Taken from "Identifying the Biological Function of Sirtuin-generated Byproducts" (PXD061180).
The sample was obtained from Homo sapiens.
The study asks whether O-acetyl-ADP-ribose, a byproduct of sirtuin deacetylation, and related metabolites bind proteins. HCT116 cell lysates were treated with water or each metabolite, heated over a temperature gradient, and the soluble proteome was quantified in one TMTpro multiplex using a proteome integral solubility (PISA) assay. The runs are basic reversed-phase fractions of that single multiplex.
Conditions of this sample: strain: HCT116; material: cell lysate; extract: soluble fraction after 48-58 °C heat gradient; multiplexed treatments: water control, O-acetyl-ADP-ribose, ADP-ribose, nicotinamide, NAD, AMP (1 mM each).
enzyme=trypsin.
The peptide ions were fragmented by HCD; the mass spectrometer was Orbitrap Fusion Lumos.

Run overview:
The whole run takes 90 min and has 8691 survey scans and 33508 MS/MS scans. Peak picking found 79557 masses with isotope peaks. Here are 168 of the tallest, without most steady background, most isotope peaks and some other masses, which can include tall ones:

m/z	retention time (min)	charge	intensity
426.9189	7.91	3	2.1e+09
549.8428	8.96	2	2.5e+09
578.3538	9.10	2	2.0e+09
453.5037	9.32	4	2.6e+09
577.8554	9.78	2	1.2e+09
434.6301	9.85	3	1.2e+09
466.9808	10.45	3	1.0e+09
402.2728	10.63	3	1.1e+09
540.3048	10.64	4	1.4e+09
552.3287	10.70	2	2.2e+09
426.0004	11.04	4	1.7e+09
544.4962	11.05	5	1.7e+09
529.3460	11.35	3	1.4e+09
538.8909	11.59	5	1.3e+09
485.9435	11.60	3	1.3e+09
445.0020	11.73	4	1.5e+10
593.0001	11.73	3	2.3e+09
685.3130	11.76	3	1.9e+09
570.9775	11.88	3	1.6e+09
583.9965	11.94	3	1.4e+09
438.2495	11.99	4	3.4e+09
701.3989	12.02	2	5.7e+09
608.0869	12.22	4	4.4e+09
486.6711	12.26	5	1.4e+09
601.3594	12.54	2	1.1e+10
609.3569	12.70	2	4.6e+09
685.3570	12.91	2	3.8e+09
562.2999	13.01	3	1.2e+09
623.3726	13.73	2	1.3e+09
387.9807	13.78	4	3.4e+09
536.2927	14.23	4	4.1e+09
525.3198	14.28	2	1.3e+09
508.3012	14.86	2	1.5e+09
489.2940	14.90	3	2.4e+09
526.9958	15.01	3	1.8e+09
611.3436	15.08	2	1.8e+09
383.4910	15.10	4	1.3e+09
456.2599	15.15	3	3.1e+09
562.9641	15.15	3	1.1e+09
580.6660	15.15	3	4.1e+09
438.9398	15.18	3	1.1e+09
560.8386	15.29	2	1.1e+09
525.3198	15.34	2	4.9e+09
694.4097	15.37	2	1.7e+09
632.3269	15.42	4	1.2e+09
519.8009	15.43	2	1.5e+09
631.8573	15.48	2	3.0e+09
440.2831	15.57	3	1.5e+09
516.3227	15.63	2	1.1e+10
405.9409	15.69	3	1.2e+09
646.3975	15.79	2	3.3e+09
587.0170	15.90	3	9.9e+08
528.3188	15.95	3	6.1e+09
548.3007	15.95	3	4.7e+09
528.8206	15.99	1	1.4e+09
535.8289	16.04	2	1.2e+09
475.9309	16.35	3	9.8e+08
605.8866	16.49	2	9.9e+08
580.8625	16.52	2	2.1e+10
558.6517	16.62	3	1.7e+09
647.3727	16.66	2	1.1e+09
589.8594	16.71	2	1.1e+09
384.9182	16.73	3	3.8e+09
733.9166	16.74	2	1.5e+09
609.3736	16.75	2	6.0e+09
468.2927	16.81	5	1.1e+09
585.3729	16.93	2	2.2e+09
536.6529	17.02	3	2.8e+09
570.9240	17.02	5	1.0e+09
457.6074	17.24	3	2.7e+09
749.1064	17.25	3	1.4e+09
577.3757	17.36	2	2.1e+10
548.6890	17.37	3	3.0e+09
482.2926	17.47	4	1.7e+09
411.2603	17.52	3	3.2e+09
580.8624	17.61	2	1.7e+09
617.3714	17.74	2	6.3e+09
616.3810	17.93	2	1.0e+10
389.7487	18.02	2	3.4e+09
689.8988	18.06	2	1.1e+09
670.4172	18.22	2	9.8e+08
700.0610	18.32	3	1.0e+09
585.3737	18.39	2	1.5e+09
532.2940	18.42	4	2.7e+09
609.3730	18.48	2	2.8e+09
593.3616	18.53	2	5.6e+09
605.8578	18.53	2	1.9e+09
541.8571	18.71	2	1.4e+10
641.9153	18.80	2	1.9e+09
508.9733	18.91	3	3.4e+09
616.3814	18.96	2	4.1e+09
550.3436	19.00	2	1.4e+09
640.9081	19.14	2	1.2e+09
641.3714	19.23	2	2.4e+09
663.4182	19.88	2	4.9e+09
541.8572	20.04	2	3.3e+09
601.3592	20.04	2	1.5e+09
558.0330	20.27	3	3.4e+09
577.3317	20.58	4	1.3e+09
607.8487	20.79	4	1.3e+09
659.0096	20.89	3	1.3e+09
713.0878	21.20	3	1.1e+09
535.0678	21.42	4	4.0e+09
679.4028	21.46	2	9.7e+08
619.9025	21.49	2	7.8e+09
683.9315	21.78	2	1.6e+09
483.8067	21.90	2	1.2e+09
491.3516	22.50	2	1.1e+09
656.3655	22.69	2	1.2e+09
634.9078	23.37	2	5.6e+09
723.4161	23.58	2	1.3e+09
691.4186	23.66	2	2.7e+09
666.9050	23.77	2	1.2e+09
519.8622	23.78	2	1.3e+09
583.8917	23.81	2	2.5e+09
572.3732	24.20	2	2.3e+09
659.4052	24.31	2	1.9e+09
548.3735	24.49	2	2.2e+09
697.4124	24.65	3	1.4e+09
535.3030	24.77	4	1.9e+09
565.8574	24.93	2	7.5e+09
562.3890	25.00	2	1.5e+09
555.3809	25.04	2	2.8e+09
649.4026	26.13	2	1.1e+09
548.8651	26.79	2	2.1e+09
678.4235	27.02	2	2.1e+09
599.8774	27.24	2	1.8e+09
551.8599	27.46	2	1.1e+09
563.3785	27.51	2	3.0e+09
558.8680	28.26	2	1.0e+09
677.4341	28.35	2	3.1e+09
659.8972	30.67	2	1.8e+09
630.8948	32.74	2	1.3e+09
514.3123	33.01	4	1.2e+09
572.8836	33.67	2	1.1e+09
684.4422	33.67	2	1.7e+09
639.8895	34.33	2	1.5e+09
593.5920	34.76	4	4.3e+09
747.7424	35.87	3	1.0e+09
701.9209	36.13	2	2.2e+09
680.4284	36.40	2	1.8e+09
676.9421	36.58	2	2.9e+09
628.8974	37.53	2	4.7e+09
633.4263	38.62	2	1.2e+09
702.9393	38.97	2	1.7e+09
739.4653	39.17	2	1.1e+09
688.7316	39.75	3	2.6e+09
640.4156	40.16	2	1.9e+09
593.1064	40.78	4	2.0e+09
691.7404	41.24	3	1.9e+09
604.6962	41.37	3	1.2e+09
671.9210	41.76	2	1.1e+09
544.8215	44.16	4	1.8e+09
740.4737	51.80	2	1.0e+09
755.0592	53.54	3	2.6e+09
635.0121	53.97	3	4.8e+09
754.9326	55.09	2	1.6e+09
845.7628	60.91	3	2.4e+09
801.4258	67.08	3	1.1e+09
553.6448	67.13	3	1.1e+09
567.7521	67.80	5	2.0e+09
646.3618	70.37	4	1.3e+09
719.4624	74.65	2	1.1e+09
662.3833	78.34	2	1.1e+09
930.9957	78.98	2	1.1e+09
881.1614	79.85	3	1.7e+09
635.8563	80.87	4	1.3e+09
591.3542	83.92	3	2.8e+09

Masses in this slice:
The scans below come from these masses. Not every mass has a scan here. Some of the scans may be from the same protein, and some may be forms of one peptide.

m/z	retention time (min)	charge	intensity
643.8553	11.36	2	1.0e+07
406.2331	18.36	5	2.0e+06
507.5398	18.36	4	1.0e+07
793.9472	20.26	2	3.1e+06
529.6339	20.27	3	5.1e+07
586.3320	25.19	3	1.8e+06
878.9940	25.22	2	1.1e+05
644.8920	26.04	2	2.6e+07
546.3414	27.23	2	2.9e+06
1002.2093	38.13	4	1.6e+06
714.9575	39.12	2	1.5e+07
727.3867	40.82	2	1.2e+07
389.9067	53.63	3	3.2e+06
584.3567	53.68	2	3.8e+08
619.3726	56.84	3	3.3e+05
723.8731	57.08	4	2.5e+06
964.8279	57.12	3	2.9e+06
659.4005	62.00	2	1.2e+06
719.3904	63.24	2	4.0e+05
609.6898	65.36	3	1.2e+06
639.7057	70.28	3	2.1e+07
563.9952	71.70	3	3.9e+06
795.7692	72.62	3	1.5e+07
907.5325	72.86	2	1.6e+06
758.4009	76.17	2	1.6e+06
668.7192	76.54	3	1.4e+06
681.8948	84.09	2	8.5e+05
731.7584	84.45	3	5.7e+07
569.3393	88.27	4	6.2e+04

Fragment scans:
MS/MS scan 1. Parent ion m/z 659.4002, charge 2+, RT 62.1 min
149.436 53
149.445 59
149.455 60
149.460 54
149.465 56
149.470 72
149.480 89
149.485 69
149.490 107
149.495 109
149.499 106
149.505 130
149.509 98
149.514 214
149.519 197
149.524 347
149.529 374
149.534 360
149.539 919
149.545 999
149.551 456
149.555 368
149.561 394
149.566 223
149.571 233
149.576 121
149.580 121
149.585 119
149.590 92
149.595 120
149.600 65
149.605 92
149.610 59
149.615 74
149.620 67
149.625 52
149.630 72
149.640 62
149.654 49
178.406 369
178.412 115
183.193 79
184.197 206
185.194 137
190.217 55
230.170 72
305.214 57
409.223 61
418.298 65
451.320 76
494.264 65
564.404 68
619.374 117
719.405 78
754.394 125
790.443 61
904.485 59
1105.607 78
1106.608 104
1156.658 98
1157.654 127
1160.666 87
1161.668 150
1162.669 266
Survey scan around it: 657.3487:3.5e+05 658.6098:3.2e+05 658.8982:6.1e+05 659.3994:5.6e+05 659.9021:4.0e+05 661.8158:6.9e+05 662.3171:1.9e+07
Candidate: no peptide assigned

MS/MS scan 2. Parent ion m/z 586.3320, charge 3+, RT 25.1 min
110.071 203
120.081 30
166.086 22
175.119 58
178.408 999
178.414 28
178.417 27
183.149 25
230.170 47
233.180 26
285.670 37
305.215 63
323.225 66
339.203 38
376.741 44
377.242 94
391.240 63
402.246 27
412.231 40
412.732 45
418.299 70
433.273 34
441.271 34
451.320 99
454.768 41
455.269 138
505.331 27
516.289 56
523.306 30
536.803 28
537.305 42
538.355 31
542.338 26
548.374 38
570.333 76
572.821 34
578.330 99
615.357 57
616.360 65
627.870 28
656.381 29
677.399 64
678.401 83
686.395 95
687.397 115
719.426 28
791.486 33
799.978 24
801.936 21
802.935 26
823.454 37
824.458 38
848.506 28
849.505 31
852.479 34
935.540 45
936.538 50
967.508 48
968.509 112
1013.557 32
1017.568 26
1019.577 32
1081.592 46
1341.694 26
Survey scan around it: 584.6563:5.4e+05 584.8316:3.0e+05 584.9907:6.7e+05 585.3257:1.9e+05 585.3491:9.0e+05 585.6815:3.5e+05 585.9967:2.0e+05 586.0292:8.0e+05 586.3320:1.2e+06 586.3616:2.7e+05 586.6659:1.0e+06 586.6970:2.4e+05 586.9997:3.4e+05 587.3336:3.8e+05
Candidate: [TMTpro]-LC[Carbamidomethyl]VIGSHAVNGVAR
Match probability: 0.99
Other possibilities: -
From: Glycogen phosphorylase, brain form (PYGB, P11216)
Annotated peaks:
* 175.12 = y1
* 402.25 = y4
* 516.29 = y5
* 615.36 = y6
* 686.40 = y7
* 823.45 = y8
* 412.23 = y8^2+
* 967.51 = y10
* 418.30 = b1
* 578.33 = b2
* 677.40 = b3
* 110.07 = imm(H)
* 305.22 = intact tag
* 824.46 = y8 M+1

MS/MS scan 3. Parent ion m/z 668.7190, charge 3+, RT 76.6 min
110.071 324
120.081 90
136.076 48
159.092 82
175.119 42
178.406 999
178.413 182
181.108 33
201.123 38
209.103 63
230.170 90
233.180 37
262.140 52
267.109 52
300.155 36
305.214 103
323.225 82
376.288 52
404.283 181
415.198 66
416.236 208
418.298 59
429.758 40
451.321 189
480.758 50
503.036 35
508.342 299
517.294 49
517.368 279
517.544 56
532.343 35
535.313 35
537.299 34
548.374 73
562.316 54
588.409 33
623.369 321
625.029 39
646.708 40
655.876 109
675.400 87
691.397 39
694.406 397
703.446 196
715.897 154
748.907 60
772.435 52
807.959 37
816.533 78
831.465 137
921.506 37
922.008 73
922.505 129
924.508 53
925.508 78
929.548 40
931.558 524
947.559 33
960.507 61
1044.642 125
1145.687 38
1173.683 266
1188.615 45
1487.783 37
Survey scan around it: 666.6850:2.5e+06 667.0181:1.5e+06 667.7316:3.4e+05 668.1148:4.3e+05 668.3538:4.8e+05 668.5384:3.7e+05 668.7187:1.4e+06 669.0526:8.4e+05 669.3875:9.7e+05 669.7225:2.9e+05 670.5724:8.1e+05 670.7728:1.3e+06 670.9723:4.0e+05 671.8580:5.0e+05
Candidate: [TMTpro]-VIWLDIEHADGK[TMTpro]
Match probability: 0.99
Other possibilities: -
From: Neutral alpha-glucosidase AB (GANAB, Q14697)
Annotated peaks:
* 451.32 = y1
* 508.34 = y2
* 623.37 = y3
* 694.41 = y4
* 831.47 = y5
* 416.24 = y5^2+
* 960.51 = y6
* 480.76 = y6^2+
* 537.30 = y7^2+
* 1188.62 = y8
* 1487.78 = y10
* 404.28 = b1
* 517.37 = b2
* 703.45 = b3
* 816.53 = b4
* 931.56 = b5
* 1044.64 = b6
* 1173.68 = b7
* 655.88 = b8^2+
* 691.40 = b9^2+
* 748.91 = b10^2+
* 376.29 = a1
* 1145.69 = a7
* 181.11 = int HA-CO
* 209.10 = int HA
* 267.11 = int EH
* 415.20 = int WLD
* 110.07 = imm(H)
* 159.09 = imm(W)
* 305.21 = intact tag

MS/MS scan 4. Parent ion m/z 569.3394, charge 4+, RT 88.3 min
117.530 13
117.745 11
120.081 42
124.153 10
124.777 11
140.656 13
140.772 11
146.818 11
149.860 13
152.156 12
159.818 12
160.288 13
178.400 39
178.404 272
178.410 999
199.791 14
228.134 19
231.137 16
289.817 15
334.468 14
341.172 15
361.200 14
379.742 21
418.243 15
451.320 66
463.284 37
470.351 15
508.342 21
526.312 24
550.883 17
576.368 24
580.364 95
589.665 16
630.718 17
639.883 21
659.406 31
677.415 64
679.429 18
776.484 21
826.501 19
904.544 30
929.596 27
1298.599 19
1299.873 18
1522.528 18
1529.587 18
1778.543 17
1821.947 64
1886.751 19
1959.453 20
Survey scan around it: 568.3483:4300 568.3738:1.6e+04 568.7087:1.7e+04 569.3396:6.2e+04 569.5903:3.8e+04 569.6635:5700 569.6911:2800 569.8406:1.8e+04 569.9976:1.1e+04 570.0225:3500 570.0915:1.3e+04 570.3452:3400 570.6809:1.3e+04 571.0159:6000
Candidate: [TMTpro]-SALTVQFVQGIFVEK[TMTpro]
Match probability: 0.99
Other possibilities: -
From: Ras-related protein Rap-1A (RAP1A, P62834) (or a close relative)
Annotated peaks:
* 451.32 = y1
* 580.36 = y2
* 679.43 = y3
* 826.50 = y4
* 463.28 = b2
* 576.37 = b3
* 677.42 = b4
* 776.48 = b5
* 904.54 = b6
* 659.41 = b4-H2O
* 120.08 = imm(F)

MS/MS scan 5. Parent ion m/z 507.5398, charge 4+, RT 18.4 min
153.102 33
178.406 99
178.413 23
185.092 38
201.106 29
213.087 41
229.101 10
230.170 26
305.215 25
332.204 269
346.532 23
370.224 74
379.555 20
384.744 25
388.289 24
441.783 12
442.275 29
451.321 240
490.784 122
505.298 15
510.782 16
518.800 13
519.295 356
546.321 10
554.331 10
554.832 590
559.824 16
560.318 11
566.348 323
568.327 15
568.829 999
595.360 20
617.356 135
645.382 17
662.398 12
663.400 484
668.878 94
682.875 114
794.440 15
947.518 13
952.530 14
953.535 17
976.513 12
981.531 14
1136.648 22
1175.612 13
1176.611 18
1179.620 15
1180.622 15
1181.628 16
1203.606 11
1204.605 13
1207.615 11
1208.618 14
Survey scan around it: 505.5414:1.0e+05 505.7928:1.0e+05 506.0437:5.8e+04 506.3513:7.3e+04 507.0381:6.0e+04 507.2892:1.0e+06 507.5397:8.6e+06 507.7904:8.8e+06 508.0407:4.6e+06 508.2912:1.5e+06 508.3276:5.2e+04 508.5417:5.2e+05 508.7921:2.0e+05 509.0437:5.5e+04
Candidate: [TMTpro]-HLGRPDGVPMPDK[TMTpro]
Match probability: 0.99
Other possibilities: -
From: Phosphoglycerate kinase 1 (PGK1, P00558) (or a close relative)
Annotated peaks:
* 451.32 = y1
* 566.35 = y2
* 663.40 = y3
* 332.20 = y3^2+
* 794.44 = y4
* 442.28 = b1
* 384.74 = b4^2+
* 490.78 = b6^2+
* 519.30 = b7^2+
* 346.53 = b7^3+
* 1136.65 = b8
* 568.83 = b8^2+
* 379.56 = b8^3+
* 617.36 = b9^2+
* 682.88 = b10^2+
* 510.78 = b7-NH3^2+
* 559.82 = b8-H2O^2+
* 560.32 = b8-NH3^2+
* 185.09 = int PD-CO
* 201.11 = int PM-CO
* 213.09 = int PD
* 229.10 = int PM
* 305.22 = intact tag

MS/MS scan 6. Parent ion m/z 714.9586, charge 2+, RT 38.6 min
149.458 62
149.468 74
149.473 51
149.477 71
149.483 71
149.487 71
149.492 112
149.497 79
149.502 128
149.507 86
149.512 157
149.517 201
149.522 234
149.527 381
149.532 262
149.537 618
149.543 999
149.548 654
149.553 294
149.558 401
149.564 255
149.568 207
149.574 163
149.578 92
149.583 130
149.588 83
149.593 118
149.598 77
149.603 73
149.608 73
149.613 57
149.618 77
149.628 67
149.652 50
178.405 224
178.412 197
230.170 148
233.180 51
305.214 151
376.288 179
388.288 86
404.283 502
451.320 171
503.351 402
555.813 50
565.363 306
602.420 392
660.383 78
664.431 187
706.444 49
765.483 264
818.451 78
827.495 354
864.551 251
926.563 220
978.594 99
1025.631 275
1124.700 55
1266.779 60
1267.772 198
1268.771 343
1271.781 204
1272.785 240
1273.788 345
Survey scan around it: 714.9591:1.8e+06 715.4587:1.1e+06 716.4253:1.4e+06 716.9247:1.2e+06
Candidate: [TMTpro]-VVVYVNK[TMTpro]
Match probability: 0.99
Other possibilities: -
From: Elongation factor Tu, mitochondrial (TUFM, P49411)
Annotated peaks:
* 451.32 = y1
* 565.36 = y2
* 664.43 = y3
* 827.50 = y4
* 926.56 = y5
* 1025.63 = y6
* 404.28 = b1
* 503.35 = b2
* 602.42 = b3
* 765.48 = b4
* 864.55 = b5
* 978.59 = b6
* 376.29 = a1
* 706.44 = p-NH3^2+
* 305.21 = intact tag

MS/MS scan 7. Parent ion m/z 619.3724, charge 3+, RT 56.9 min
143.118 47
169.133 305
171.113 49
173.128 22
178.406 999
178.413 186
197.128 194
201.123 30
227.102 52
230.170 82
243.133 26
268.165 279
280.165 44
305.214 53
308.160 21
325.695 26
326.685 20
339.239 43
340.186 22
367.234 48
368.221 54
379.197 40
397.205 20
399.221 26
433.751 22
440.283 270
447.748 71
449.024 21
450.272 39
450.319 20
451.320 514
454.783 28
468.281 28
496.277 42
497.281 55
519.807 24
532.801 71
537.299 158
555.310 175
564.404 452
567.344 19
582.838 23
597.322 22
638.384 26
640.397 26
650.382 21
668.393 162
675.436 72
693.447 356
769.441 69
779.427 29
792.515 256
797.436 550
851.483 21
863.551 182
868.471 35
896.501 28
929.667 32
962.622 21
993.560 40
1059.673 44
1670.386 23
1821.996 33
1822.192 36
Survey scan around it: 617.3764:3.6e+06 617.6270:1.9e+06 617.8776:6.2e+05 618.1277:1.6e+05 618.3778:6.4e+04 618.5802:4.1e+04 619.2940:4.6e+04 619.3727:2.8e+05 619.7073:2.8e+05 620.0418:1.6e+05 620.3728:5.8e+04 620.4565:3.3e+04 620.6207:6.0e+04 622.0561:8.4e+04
Candidate: [TMTpro]-YSLEPVAVELK[TMTpro]
Match probability: 0.99
Other possibilities: -
From: Phosphoglycerate kinase 1 (PGK1, P00558)
Annotated peaks:
* 451.32 = y1
* 564.40 = y2
* 693.45 = y3
* 792.52 = y4
* 863.55 = y5
* 962.62 = y6
* 1059.67 = y7
* 468.28 = b1
* 555.31 = b2
* 668.39 = b3
* 797.44 = b4
* 993.56 = b6
* 675.44 = y3-H2O
* 537.30 = b2-H2O
* 650.38 = b3-H2O
* 779.43 = b4-H2O
* 440.28 = a1
* 640.40 = a3
* 769.44 = a4
* 143.12 = int VA-CO
* 169.13 = int PV-CO
* 171.11 = int VA
* 173.13 = int SL-CO
* 197.13 = int PV
* 201.12 = int SL
* 227.10 = int EP
* 243.13 = int LE
* 268.17 = int PVA
* 340.19 = int LEP
* 367.23 = int PVAV
* 397.21 = int EPVA
* 399.22 = int VAVE
* 496.28 = int PVAVE
* 305.21 = intact tag

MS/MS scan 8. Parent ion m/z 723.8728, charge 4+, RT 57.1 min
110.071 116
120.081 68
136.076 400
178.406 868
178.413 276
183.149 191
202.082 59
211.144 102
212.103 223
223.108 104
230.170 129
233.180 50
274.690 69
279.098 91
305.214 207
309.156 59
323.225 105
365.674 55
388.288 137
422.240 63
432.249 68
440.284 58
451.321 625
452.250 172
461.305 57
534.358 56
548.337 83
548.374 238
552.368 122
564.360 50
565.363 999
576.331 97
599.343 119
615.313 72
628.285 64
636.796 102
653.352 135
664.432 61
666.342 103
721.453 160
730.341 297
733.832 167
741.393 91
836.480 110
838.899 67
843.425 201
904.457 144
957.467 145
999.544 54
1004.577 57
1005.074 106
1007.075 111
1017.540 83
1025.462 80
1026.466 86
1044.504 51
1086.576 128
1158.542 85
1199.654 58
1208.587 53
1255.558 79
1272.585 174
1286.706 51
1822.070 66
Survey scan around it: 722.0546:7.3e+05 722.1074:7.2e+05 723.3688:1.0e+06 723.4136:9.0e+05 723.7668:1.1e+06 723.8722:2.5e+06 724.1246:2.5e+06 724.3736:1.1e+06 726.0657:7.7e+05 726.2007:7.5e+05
Candidate: [TMTpro]-M[Oxidation]YDLNSNNPNPIISYDGVNK[TMTpro]
Match probability: 0.99
Other possibilities: -
From: Target of rapamycin complex subunit LST8 (MLST8, Q9BVC4)
Annotated peaks:
* 451.32 = y1
* 565.36 = y2
* 664.43 = y3
* 721.45 = y4
* 836.48 = y5
* 999.54 = y6
* 1086.58 = y7
* 1199.65 = y8
* 452.25 = b1
* 615.31 = b2
* 730.34 = b3
* 843.43 = b4
* 957.47 = b5
* 1044.50 = b6
* 1158.54 = b7
* 1272.59 = b8
* 548.34 = y2-NH3
* 666.34 = b3-CH4SO
* 1208.59 = b8-CH4SO
* 1255.56 = b8-NH3
* 183.15 = int PI-CO
* 202.08 = int NS
* 211.14 = int PI
* 212.10 = int NP
* 279.10 = int YD
* 309.16 = int PNP
* 422.24 = int PNPI
* 136.08 = imm(Y)
* 305.21 = intact tag

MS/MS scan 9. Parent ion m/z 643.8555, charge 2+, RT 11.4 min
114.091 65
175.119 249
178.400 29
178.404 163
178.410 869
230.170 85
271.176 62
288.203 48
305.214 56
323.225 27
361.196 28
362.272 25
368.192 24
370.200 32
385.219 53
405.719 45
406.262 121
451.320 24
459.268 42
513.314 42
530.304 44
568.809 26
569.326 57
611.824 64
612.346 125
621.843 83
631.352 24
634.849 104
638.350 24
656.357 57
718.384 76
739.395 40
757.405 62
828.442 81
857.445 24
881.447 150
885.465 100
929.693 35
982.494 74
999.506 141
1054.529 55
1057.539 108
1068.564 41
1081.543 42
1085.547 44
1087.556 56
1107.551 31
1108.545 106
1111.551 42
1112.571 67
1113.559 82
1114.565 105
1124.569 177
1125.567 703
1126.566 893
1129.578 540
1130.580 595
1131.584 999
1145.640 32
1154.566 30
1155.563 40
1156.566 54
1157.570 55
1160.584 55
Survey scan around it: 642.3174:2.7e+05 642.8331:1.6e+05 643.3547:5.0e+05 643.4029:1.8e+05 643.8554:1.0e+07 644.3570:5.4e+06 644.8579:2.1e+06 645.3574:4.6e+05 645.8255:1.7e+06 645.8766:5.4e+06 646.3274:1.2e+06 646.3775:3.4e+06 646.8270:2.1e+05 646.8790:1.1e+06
Candidate: [TMTpro]-TYSTAGNLR
Match probability: 0.99
Other possibilities: -
From: Metal regulatory transcription factor 1 (MTF1, Q14872)
Annotated peaks:
* 175.12 = y1
* 288.20 = y2
* 459.27 = y4
* 530.30 = y5
* 631.35 = y6
* 718.38 = y7
* 881.45 = y8
* 406.26 = b1
* 569.33 = b2
* 656.36 = b3
* 757.41 = b4
* 828.44 = b5
* 885.47 = b6
* 999.51 = b7
* 271.18 = y2-NH3
* 385.22 = y3-NH3
* 638.35 = b3-H2O
* 739.40 = b4-H2O
* 634.85 = p-H2O^2+
* 305.21 = intact tag

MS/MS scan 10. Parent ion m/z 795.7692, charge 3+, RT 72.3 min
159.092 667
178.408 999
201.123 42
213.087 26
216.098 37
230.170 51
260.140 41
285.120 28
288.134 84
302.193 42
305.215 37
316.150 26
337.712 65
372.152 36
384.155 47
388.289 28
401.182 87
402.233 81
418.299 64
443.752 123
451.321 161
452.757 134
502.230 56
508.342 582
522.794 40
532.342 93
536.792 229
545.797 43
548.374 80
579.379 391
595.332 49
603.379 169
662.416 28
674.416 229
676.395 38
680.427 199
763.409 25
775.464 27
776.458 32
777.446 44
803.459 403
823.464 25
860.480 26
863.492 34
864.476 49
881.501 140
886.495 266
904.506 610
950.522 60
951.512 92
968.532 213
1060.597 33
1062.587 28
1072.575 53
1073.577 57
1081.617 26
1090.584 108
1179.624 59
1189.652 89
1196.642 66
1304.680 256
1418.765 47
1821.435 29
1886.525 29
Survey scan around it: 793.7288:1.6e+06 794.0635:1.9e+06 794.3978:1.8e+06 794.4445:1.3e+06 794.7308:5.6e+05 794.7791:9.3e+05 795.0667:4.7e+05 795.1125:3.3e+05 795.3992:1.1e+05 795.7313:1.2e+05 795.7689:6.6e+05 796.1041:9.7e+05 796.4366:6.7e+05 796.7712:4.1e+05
Candidate: [TMTpro]-LNAAETWVDISSNTAGK[TMTpro]
Match probability: 0.99
Other possibilities: -
From: Neutral alpha-glucosidase AB (GANAB, Q14697)
Annotated peaks:
* 451.32 = y1
* 508.34 = y2
* 579.38 = y3
* 680.43 = y4
* 881.50 = y6
* 968.53 = y7
* 1081.62 = y8
* 1196.64 = y9
* 418.30 = b1
* 532.34 = b2
* 603.38 = b3
* 674.42 = b4
* 803.46 = b5
* 904.51 = b6
* 1090.58 = b7
* 1189.65 = b8
* 1304.68 = b9
* 662.42 = y4-H2O
* 776.46 = y5-H2O
* 777.45 = y5-NH3
* 863.49 = y6-H2O
* 864.48 = y6-NH3
* 950.52 = y7-H2O
* 951.51 = y7-NH3
* 1179.62 = y9-NH3
* 886.50 = b6-H2O
* 1072.58 = b7-H2O
* 775.46 = a5
* 1062.59 = a7
* 201.12 = int IS
* 216.10 = int NT
* 260.14 = int TW-CO
* 288.13 = int TW
* 316.15 = int DIS
* 401.18 = int WVD
* 502.23 = int TWVD
* 159.09 = imm(W)
* 305.22 = intact tag
* 1073.58 = b7-H2O M+1

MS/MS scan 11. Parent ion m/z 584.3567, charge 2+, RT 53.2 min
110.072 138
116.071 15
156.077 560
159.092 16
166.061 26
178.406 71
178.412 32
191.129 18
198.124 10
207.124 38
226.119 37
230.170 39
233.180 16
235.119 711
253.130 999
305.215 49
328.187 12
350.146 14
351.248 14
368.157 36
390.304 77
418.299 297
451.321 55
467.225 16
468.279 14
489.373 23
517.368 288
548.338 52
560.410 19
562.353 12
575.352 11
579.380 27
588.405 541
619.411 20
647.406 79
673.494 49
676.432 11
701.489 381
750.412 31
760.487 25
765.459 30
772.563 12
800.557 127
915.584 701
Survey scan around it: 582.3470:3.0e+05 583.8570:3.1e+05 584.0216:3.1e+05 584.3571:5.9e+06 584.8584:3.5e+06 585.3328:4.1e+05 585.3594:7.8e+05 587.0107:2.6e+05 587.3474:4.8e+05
Candidate: [TMTpro]-LVAIVDPH
Match probability: 0.99
Other possibilities: -
From: Neutral alpha-glucosidase AB (GANAB, Q14697)
Annotated peaks:
* 156.08 = y1
* 253.13 = y2
* 368.16 = y3
* 467.23 = y4
* 750.41 = y7
* 418.30 = b1
* 517.37 = b2
* 588.41 = b3
* 701.49 = b4
* 800.56 = b5
* 915.58 = b6
* 235.12 = y2-H2O
* 350.15 = y3-H2O
* 390.30 = a1
* 489.37 = a2
* 560.41 = a3
* 673.49 = a4
* 772.56 = a5
* 575.35 = p-H2O^2+
* 328.19 = int IVD
* 110.07 = imm(H)
* 305.22 = intact tag

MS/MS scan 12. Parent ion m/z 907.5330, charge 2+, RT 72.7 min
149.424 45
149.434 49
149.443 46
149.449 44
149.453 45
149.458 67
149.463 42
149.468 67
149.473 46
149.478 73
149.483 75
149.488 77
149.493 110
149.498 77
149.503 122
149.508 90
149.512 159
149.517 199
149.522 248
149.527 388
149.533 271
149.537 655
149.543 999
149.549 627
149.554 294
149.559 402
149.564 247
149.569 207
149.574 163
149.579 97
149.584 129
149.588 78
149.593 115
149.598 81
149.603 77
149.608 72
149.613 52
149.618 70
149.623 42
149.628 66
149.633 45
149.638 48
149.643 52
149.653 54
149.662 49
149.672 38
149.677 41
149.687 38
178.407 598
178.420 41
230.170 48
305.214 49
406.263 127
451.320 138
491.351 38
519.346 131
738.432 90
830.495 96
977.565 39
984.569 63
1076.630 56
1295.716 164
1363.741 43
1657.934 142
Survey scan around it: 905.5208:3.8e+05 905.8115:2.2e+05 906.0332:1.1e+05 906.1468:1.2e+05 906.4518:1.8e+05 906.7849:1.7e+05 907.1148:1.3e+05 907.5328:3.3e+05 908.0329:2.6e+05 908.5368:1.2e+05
Candidate: [TMTpro]-TLPVDFVTADK[TMTpro]
Match probability: 0.75
Other possibilities: -
From: Phosphoglycerate kinase 1 (PGK1, P00558), if the peptide is right
Annotated peaks:
* 451.32 = y1
* 738.43 = y4
* 984.57 = y6
* 1295.72 = y9
* 406.26 = b1
* 519.35 = b2
* 830.50 = b5
* 977.57 = b6
* 1076.63 = b7
* 1363.74 = b10
* 491.35 = a2
* 305.21 = intact tag

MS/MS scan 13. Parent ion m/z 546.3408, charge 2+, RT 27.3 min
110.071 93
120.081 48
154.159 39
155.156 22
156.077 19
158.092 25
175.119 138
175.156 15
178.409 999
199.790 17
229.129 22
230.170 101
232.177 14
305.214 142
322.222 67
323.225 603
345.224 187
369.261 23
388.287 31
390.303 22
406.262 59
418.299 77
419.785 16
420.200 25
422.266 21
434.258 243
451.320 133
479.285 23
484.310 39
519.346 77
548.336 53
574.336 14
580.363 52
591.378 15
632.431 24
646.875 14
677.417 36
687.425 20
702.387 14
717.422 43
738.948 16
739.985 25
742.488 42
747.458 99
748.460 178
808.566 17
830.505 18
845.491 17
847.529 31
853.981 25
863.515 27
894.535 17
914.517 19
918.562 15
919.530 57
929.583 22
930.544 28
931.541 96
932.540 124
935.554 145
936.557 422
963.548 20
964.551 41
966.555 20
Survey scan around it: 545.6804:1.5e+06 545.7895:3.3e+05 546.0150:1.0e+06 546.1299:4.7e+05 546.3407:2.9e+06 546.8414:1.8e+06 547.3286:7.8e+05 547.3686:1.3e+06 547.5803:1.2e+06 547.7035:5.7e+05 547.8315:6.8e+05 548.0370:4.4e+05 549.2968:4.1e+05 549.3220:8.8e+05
Candidate: no confident match

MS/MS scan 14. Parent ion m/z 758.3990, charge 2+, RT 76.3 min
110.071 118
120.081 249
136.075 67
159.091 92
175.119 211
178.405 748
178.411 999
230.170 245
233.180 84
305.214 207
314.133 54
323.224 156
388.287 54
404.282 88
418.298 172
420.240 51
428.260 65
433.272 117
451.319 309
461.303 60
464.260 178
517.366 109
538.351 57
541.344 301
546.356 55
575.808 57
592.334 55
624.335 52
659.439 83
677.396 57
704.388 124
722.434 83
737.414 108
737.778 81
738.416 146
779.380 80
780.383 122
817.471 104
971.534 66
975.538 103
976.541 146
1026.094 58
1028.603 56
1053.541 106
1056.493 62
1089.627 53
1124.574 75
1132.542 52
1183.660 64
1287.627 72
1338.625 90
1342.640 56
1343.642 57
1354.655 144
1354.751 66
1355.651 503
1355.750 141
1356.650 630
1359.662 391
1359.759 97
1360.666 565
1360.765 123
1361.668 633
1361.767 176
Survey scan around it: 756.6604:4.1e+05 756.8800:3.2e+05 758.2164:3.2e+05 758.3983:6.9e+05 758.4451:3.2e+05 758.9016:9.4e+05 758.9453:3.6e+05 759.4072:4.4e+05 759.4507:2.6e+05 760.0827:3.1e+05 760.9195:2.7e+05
Candidate: [TMTpro]-GVFEWEAFAR
Match probability: 0.50
Other possibilities: -
From: Phosphoglycerate kinase 1 (PGK1, P00558), if the peptide is right
Annotated peaks:
* 175.12 = y1
* 464.26 = y4
* 779.38 = y6
* 461.30 = b2
* 737.41 = b4
* 120.08 = imm(F)
* 159.09 = imm(W)
* 305.21 = intact tag

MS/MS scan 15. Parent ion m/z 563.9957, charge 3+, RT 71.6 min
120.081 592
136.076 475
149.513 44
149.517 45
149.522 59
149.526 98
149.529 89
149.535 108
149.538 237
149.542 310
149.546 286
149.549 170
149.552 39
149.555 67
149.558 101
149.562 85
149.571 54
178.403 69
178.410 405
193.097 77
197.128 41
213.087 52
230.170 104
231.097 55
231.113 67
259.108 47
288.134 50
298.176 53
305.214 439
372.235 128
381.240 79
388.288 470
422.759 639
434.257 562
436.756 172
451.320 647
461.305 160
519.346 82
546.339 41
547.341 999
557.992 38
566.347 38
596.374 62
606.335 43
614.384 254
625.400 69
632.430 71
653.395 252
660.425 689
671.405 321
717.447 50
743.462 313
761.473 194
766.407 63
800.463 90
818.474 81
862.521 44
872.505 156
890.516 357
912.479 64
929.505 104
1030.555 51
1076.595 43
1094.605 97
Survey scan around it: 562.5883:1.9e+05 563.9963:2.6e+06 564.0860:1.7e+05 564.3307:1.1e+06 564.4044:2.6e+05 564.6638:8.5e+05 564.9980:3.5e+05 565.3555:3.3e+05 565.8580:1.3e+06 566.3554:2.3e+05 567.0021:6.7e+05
Candidate: no peptide assigned

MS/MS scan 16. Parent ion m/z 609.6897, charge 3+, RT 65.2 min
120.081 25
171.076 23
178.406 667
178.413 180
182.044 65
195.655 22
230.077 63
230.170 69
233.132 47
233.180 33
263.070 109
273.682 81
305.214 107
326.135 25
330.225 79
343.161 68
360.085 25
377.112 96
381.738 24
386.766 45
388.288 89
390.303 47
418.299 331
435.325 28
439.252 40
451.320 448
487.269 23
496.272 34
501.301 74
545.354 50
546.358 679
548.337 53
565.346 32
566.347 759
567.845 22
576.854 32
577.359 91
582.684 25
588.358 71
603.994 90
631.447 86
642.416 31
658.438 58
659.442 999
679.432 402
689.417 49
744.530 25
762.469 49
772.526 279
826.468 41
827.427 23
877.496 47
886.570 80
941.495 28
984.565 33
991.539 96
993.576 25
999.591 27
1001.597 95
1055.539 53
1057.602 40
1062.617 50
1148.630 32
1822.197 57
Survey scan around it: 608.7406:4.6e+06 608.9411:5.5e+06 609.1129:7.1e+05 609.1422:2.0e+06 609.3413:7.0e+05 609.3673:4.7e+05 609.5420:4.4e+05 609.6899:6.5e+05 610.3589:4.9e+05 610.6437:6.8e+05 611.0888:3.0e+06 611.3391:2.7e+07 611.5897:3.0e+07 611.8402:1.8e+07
Candidate: [TMTpro]-IQLINN[Deamidated]M[Oxidation]LDK[TMTpro]
Match probability: 0.99
Other possibilities: -
From: Phosphoglycerate kinase 1 (PGK1, P00558)
Annotated peaks:
* 451.32 = y1
* 566.35 = y2
* 679.43 = y3
* 826.47 = y4
* 941.50 = y5
* 1055.54 = y6
* 418.30 = b1
* 546.36 = b2
* 659.44 = b3
* 772.53 = b4
* 886.57 = b5
* 1001.60 = b6
* 1148.63 = b7
* 548.34 = y2-H2O
* 762.47 = y4-CH4SO
* 877.50 = y5-CH4SO
* 991.54 = y6-CH4SO
* 642.42 = b3-NH3
* 984.57 = b6-NH3
* 390.30 = a1
* 631.45 = a3
* 744.53 = a4
* 588.36 = p-CH4SO^3+
* 230.08 = int NN[Deamidated]
* 263.07 = int N[Deamidated]M[Oxidation]
* 343.16 = int INN[Deamidated]
* 377.11 = int NN[Deamidated]M[Oxidation]
* 305.21 = intact tag

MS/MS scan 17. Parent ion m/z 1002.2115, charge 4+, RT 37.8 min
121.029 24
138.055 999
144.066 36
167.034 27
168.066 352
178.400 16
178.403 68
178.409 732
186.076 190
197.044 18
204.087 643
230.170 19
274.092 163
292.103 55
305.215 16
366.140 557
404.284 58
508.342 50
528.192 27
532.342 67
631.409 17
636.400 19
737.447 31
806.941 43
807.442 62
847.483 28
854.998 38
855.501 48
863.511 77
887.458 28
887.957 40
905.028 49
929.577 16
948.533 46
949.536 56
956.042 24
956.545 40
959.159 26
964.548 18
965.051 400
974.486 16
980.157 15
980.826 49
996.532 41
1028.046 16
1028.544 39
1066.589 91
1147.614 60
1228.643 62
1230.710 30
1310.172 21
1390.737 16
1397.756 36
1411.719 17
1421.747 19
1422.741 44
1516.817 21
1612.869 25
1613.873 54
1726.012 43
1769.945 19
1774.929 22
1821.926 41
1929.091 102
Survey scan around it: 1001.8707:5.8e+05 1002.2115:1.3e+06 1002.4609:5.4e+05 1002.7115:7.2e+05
Candidate: [TMTpro]-VQPFN[Glycan:HexNAc5Hex6NeuAc1]VTQGK[TMTpro] picked at isotope +1
Match probability: 0.90
Other possibilities: -
From: Lysosome-associated membrane glycoprotein 2 (LAMP2, P13473)
Annotated peaks:
* 508.34 = y2
* 636.40 = y3
* 737.45 = y4
* 404.28 = b1
* 532.34 = b2
* 138.06 = HexNAc fragment
* 144.07 = HexNAc fragment
* 168.07 = HexNAc-2H2O
* 186.08 = HexNAc-H2O
* 204.09 = HexNAc
* 274.09 = NeuAc-H2O
* 292.10 = NeuAc
* 366.14 = HexHexNAc
* 528.19 = Hex2HexNAc
* 863.51 = Y0^2+
* 965.05 = Y1^2+
* 1066.59 = Y2^2+
* 1147.61 = Y3^2+
* 1228.64 = Y4^2+
* 1726.01 = Y0
* 1929.09 = Y1
* 305.22 = intact tag

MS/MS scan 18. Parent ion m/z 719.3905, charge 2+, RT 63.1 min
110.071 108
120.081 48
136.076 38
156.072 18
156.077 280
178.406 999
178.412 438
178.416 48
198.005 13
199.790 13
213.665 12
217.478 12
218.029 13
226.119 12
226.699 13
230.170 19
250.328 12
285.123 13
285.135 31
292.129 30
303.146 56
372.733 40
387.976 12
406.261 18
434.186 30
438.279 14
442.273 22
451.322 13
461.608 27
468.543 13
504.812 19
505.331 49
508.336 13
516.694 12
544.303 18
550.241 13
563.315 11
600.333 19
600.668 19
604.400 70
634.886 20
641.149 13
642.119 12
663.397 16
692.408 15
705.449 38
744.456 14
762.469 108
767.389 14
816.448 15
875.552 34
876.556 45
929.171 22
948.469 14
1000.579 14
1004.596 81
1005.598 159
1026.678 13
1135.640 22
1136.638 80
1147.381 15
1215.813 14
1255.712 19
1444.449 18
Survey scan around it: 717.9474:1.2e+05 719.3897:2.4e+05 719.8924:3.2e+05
Candidate: [TMTpro]-TVVTGIEMFH
Match probability: 0.99
Other possibilities: -
From: Elongation factor Tu, mitochondrial (TUFM, P49411)
Annotated peaks:
* 156.08 = y1
* 303.15 = y2
* 434.19 = y3
* 406.26 = b1
* 505.33 = b2
* 604.40 = b3
* 705.45 = b4
* 762.47 = b5
* 875.55 = b6
* 1004.60 = b7
* 1135.64 = b8
* 285.14 = y2-H2O
* 744.46 = b5-H2O
* 110.07 = imm(H)
* 120.08 = imm(F)

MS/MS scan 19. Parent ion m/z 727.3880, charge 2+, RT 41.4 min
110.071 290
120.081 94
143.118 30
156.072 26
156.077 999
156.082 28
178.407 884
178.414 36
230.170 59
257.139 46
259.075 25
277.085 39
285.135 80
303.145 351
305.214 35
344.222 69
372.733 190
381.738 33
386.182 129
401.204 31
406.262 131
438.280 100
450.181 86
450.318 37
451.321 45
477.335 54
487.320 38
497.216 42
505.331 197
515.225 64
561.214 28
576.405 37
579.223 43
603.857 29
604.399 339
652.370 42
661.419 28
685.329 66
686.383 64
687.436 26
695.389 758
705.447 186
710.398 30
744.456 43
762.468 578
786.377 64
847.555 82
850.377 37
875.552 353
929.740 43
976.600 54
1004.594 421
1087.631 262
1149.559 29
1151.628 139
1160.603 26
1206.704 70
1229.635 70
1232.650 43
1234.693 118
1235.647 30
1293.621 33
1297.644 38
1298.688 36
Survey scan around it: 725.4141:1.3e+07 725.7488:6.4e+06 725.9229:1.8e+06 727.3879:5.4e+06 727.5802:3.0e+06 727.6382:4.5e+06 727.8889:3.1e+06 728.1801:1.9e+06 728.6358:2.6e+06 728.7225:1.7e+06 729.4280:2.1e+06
Compared with scan 18, the neutral mass is about 16.00 Da heavier. Shared peaks include that scan's b2, b3, b4, b5, b6, b7, y1 and y2. Moved by the same mass: that scan's b8 to 1151.63, y3 to 450.18.
Candidate: [TMTpro]-TVVTGIEM[Oxidation]FH
Match probability: 0.99
Other possibilities: -
From: Elongation factor Tu, mitochondrial (TUFM, P49411)
Annotated peaks:
* 156.08 = y1
* 303.15 = y2
* 450.18 = y3
* 579.22 = y4
* 850.38 = y7
* 406.26 = b1
* 505.33 = b2
* 604.40 = b3
* 705.45 = b4
* 762.47 = b5
* 875.55 = b6
* 1004.59 = b7
* 1151.63 = b8
* 1298.69 = b9
* 285.14 = y2-H2O
* 386.18 = y3-CH4SO
* 515.23 = y4-CH4SO
* 561.21 = y4-H2O
* 685.33 = y6-CH4SO
* 786.38 = y7-CH4SO
* 487.32 = b2-H2O
* 687.44 = b4-H2O
* 744.46 = b5-H2O
* 1087.63 = b8-CH4SO
* 1234.69 = b9-CH4SO
* 477.34 = a2
* 576.41 = a3
* 847.56 = a6
* 976.60 = a7
* 695.39 = p-CH4SO^2+
* 259.08 = int EM[Oxidation]-H2O
* 277.09 = int EM[Oxidation]
* 401.20 = int TGIE
* 110.07 = imm(H)
* 120.08 = imm(F)
* 305.21 = intact tag

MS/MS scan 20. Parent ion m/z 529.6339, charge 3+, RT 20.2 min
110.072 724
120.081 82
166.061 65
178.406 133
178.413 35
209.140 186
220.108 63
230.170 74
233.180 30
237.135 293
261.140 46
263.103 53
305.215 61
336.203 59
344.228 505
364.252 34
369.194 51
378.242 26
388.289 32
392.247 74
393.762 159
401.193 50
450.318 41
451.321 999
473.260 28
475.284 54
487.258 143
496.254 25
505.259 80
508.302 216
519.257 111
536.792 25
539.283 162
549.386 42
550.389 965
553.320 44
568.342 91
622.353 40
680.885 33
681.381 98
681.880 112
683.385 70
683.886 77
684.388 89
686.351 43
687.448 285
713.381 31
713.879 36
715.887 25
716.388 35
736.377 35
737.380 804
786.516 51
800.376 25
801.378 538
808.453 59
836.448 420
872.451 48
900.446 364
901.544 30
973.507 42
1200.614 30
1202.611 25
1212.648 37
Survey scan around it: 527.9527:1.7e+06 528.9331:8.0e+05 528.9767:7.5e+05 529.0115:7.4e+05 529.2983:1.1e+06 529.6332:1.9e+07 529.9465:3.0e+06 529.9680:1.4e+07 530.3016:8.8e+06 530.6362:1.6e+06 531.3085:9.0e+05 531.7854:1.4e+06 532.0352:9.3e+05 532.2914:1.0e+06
Candidate: [TMTpro]-SM[Oxidation]FDVHVK[TMTpro]
Match probability: 0.99
Other possibilities: -
From: Glycogen phosphorylase, brain form (PYGB, P11216)
Annotated peaks:
* 451.32 = y1
* 550.39 = y2
* 687.45 = y3
* 344.23 = y3^2+
* 786.52 = y4
* 393.76 = y4^2+
* 901.54 = y5
* 392.25 = b1
* 539.28 = b2
* 686.35 = b3
* 801.38 = b4
* 900.45 = b5
* 519.26 = b6^2+
* 475.28 = b2-CH4SO
* 622.35 = b3-CH4SO
* 737.38 = b4-CH4SO
* 836.45 = b5-CH4SO
* 973.51 = b6-CH4SO
* 364.25 = a1
* 872.45 = a5
* 508.30 = p-CH4SO^3+
* 209.14 = int VH-CO
* 237.14 = int VH
* 263.10 = int FD
* 336.20 = int VHV
* 110.07 = imm(H)
* 120.08 = imm(F)
* 305.22 = intact tag

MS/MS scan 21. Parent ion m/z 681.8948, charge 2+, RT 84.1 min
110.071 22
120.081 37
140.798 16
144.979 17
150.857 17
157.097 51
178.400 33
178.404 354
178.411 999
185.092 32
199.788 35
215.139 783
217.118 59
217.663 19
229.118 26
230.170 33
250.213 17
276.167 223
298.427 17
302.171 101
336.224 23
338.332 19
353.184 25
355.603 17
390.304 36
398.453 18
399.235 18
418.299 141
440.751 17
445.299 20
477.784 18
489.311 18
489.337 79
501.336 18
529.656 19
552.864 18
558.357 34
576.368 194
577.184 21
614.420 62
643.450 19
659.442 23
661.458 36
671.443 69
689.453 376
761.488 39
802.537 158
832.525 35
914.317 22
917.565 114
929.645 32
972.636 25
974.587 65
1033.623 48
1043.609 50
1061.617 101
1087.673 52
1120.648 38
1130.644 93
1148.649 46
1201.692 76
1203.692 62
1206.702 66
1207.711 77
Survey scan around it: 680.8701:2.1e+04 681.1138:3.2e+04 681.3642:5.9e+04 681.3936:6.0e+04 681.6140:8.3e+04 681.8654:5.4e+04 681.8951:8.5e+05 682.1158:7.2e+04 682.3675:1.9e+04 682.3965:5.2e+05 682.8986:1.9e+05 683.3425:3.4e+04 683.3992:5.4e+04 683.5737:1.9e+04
Candidate: [TMTpro]-LASLIDGSSPV
Match probability: 0.99
Other possibilities: -
From: Isoleucine--tRNA ligase, mitochondrial (IARS2, Q9NSE4)
Annotated peaks:
* 215.14 = y2
* 302.17 = y3
* 418.30 = b1
* 489.34 = b2
* 576.37 = b3
* 689.45 = b4
* 802.54 = b5
* 917.57 = b6
* 974.59 = b7
* 1061.62 = b8
* 1148.65 = b9
* 558.36 = b3-H2O
* 671.44 = b4-H2O
* 1043.61 = b8-H2O
* 1130.64 = b9-H2O
* 390.30 = a1
* 661.46 = a4
* 1033.62 = a8
* 1120.65 = a9
* 157.10 = int SP-CO
* 185.09 = int SP
* 229.12 = int ID

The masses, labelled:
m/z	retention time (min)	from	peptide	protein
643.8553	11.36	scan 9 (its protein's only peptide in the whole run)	[TMTpro]-TYSTAGNLR	MTF1 (rests on one peptide)
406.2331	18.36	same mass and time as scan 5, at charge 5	[TMTpro]-HLGRPDGVPMPDK[TMTpro]	PGK1 (or a close relative)
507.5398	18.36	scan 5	[TMTpro]-HLGRPDGVPMPDK[TMTpro]	PGK1 (or a close relative)
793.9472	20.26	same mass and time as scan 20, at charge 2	[TMTpro]-SM[Oxidation]FDVHVK[TMTpro]	PYGB
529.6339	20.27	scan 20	[TMTpro]-SM[Oxidation]FDVHVK[TMTpro]	PYGB
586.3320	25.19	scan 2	[TMTpro]-LC[Carbamidomethyl]VIGSHAVNGVAR	PYGB
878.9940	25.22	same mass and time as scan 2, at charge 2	[TMTpro]-LC[Carbamidomethyl]VIGSHAVNGVAR	PYGB
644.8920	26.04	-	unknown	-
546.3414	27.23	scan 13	unknown	-
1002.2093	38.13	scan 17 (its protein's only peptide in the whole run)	[TMTpro]-VQPFN[Glycan:HexNAc5Hex6NeuAc1]VTQGK[TMTpro] picked at isotope +1	LAMP2 (rests on one peptide)
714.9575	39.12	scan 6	[TMTpro]-VVVYVNK[TMTpro]	TUFM
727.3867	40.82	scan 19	[TMTpro]-TVVTGIEM[Oxidation]FH	TUFM
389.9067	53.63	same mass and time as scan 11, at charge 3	[TMTpro]-LVAIVDPH	GANAB
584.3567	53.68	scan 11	[TMTpro]-LVAIVDPH	GANAB
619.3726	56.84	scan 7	[TMTpro]-YSLEPVAVELK[TMTpro]	PGK1
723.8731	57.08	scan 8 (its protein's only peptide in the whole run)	[TMTpro]-M[Oxidation]YDLNSNNPNPIISYDGVNK[TMTpro]	MLST8 (rests on one peptide)
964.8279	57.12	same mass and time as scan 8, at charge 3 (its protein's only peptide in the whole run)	[TMTpro]-M[Oxidation]YDLNSNNPNPIISYDGVNK[TMTpro]	MLST8 (rests on one peptide)
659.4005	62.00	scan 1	unknown	-
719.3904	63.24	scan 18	[TMTpro]-TVVTGIEMFH	TUFM
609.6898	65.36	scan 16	[TMTpro]-IQLINN[Deamidated]M[Oxidation]LDK[TMTpro]	PGK1
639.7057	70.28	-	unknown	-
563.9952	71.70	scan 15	unknown	-
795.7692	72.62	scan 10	[TMTpro]-LNAAETWVDISSNTAGK[TMTpro]	GANAB
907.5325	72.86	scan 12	[TMTpro]-TLPVDFVTADK[TMTpro] (uncertain)	PGK1, if the peptide is right
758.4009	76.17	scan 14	[TMTpro]-GVFEWEAFAR (only a guess)	PGK1, if the peptide is right
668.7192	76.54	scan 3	[TMTpro]-VIWLDIEHADGK[TMTpro]	GANAB
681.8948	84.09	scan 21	[TMTpro]-LASLIDGSSPV	IARS2
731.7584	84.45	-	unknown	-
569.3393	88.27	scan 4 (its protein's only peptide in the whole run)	[TMTpro]-SALTVQFVQGIFVEK[TMTpro]	RAP1A (or a close relative) (rests on one peptide)

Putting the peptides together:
- Scans 2 and 20: 2 peptides of Glycogen phosphorylase, brain form (PYGB, P11216). These scans cover residues 445-458 and 562-569 of its 843 residues.
- Scans 3, 10 and 11: 3 peptides of Neutral alpha-glucosidase AB (GANAB, Q14697). These scans cover residues 316-332, 425-436 and 463-470 of its 944 residues.
- Scans 5, 7 and 16: 3 peptides of Phosphoglycerate kinase 1 (PGK1, P00558). These scans cover residues 63-86 and 221-230 of its 417 residues. 1 of the peptides could also come from a close relative. Scans 12 and 14 may belong here too.
- Scans 6, 18 and 19: 2 peptides of Elongation factor Tu, mitochondrial (TUFM, P49411). These scans cover residues 179-185 and 304-313 of its 455 residues.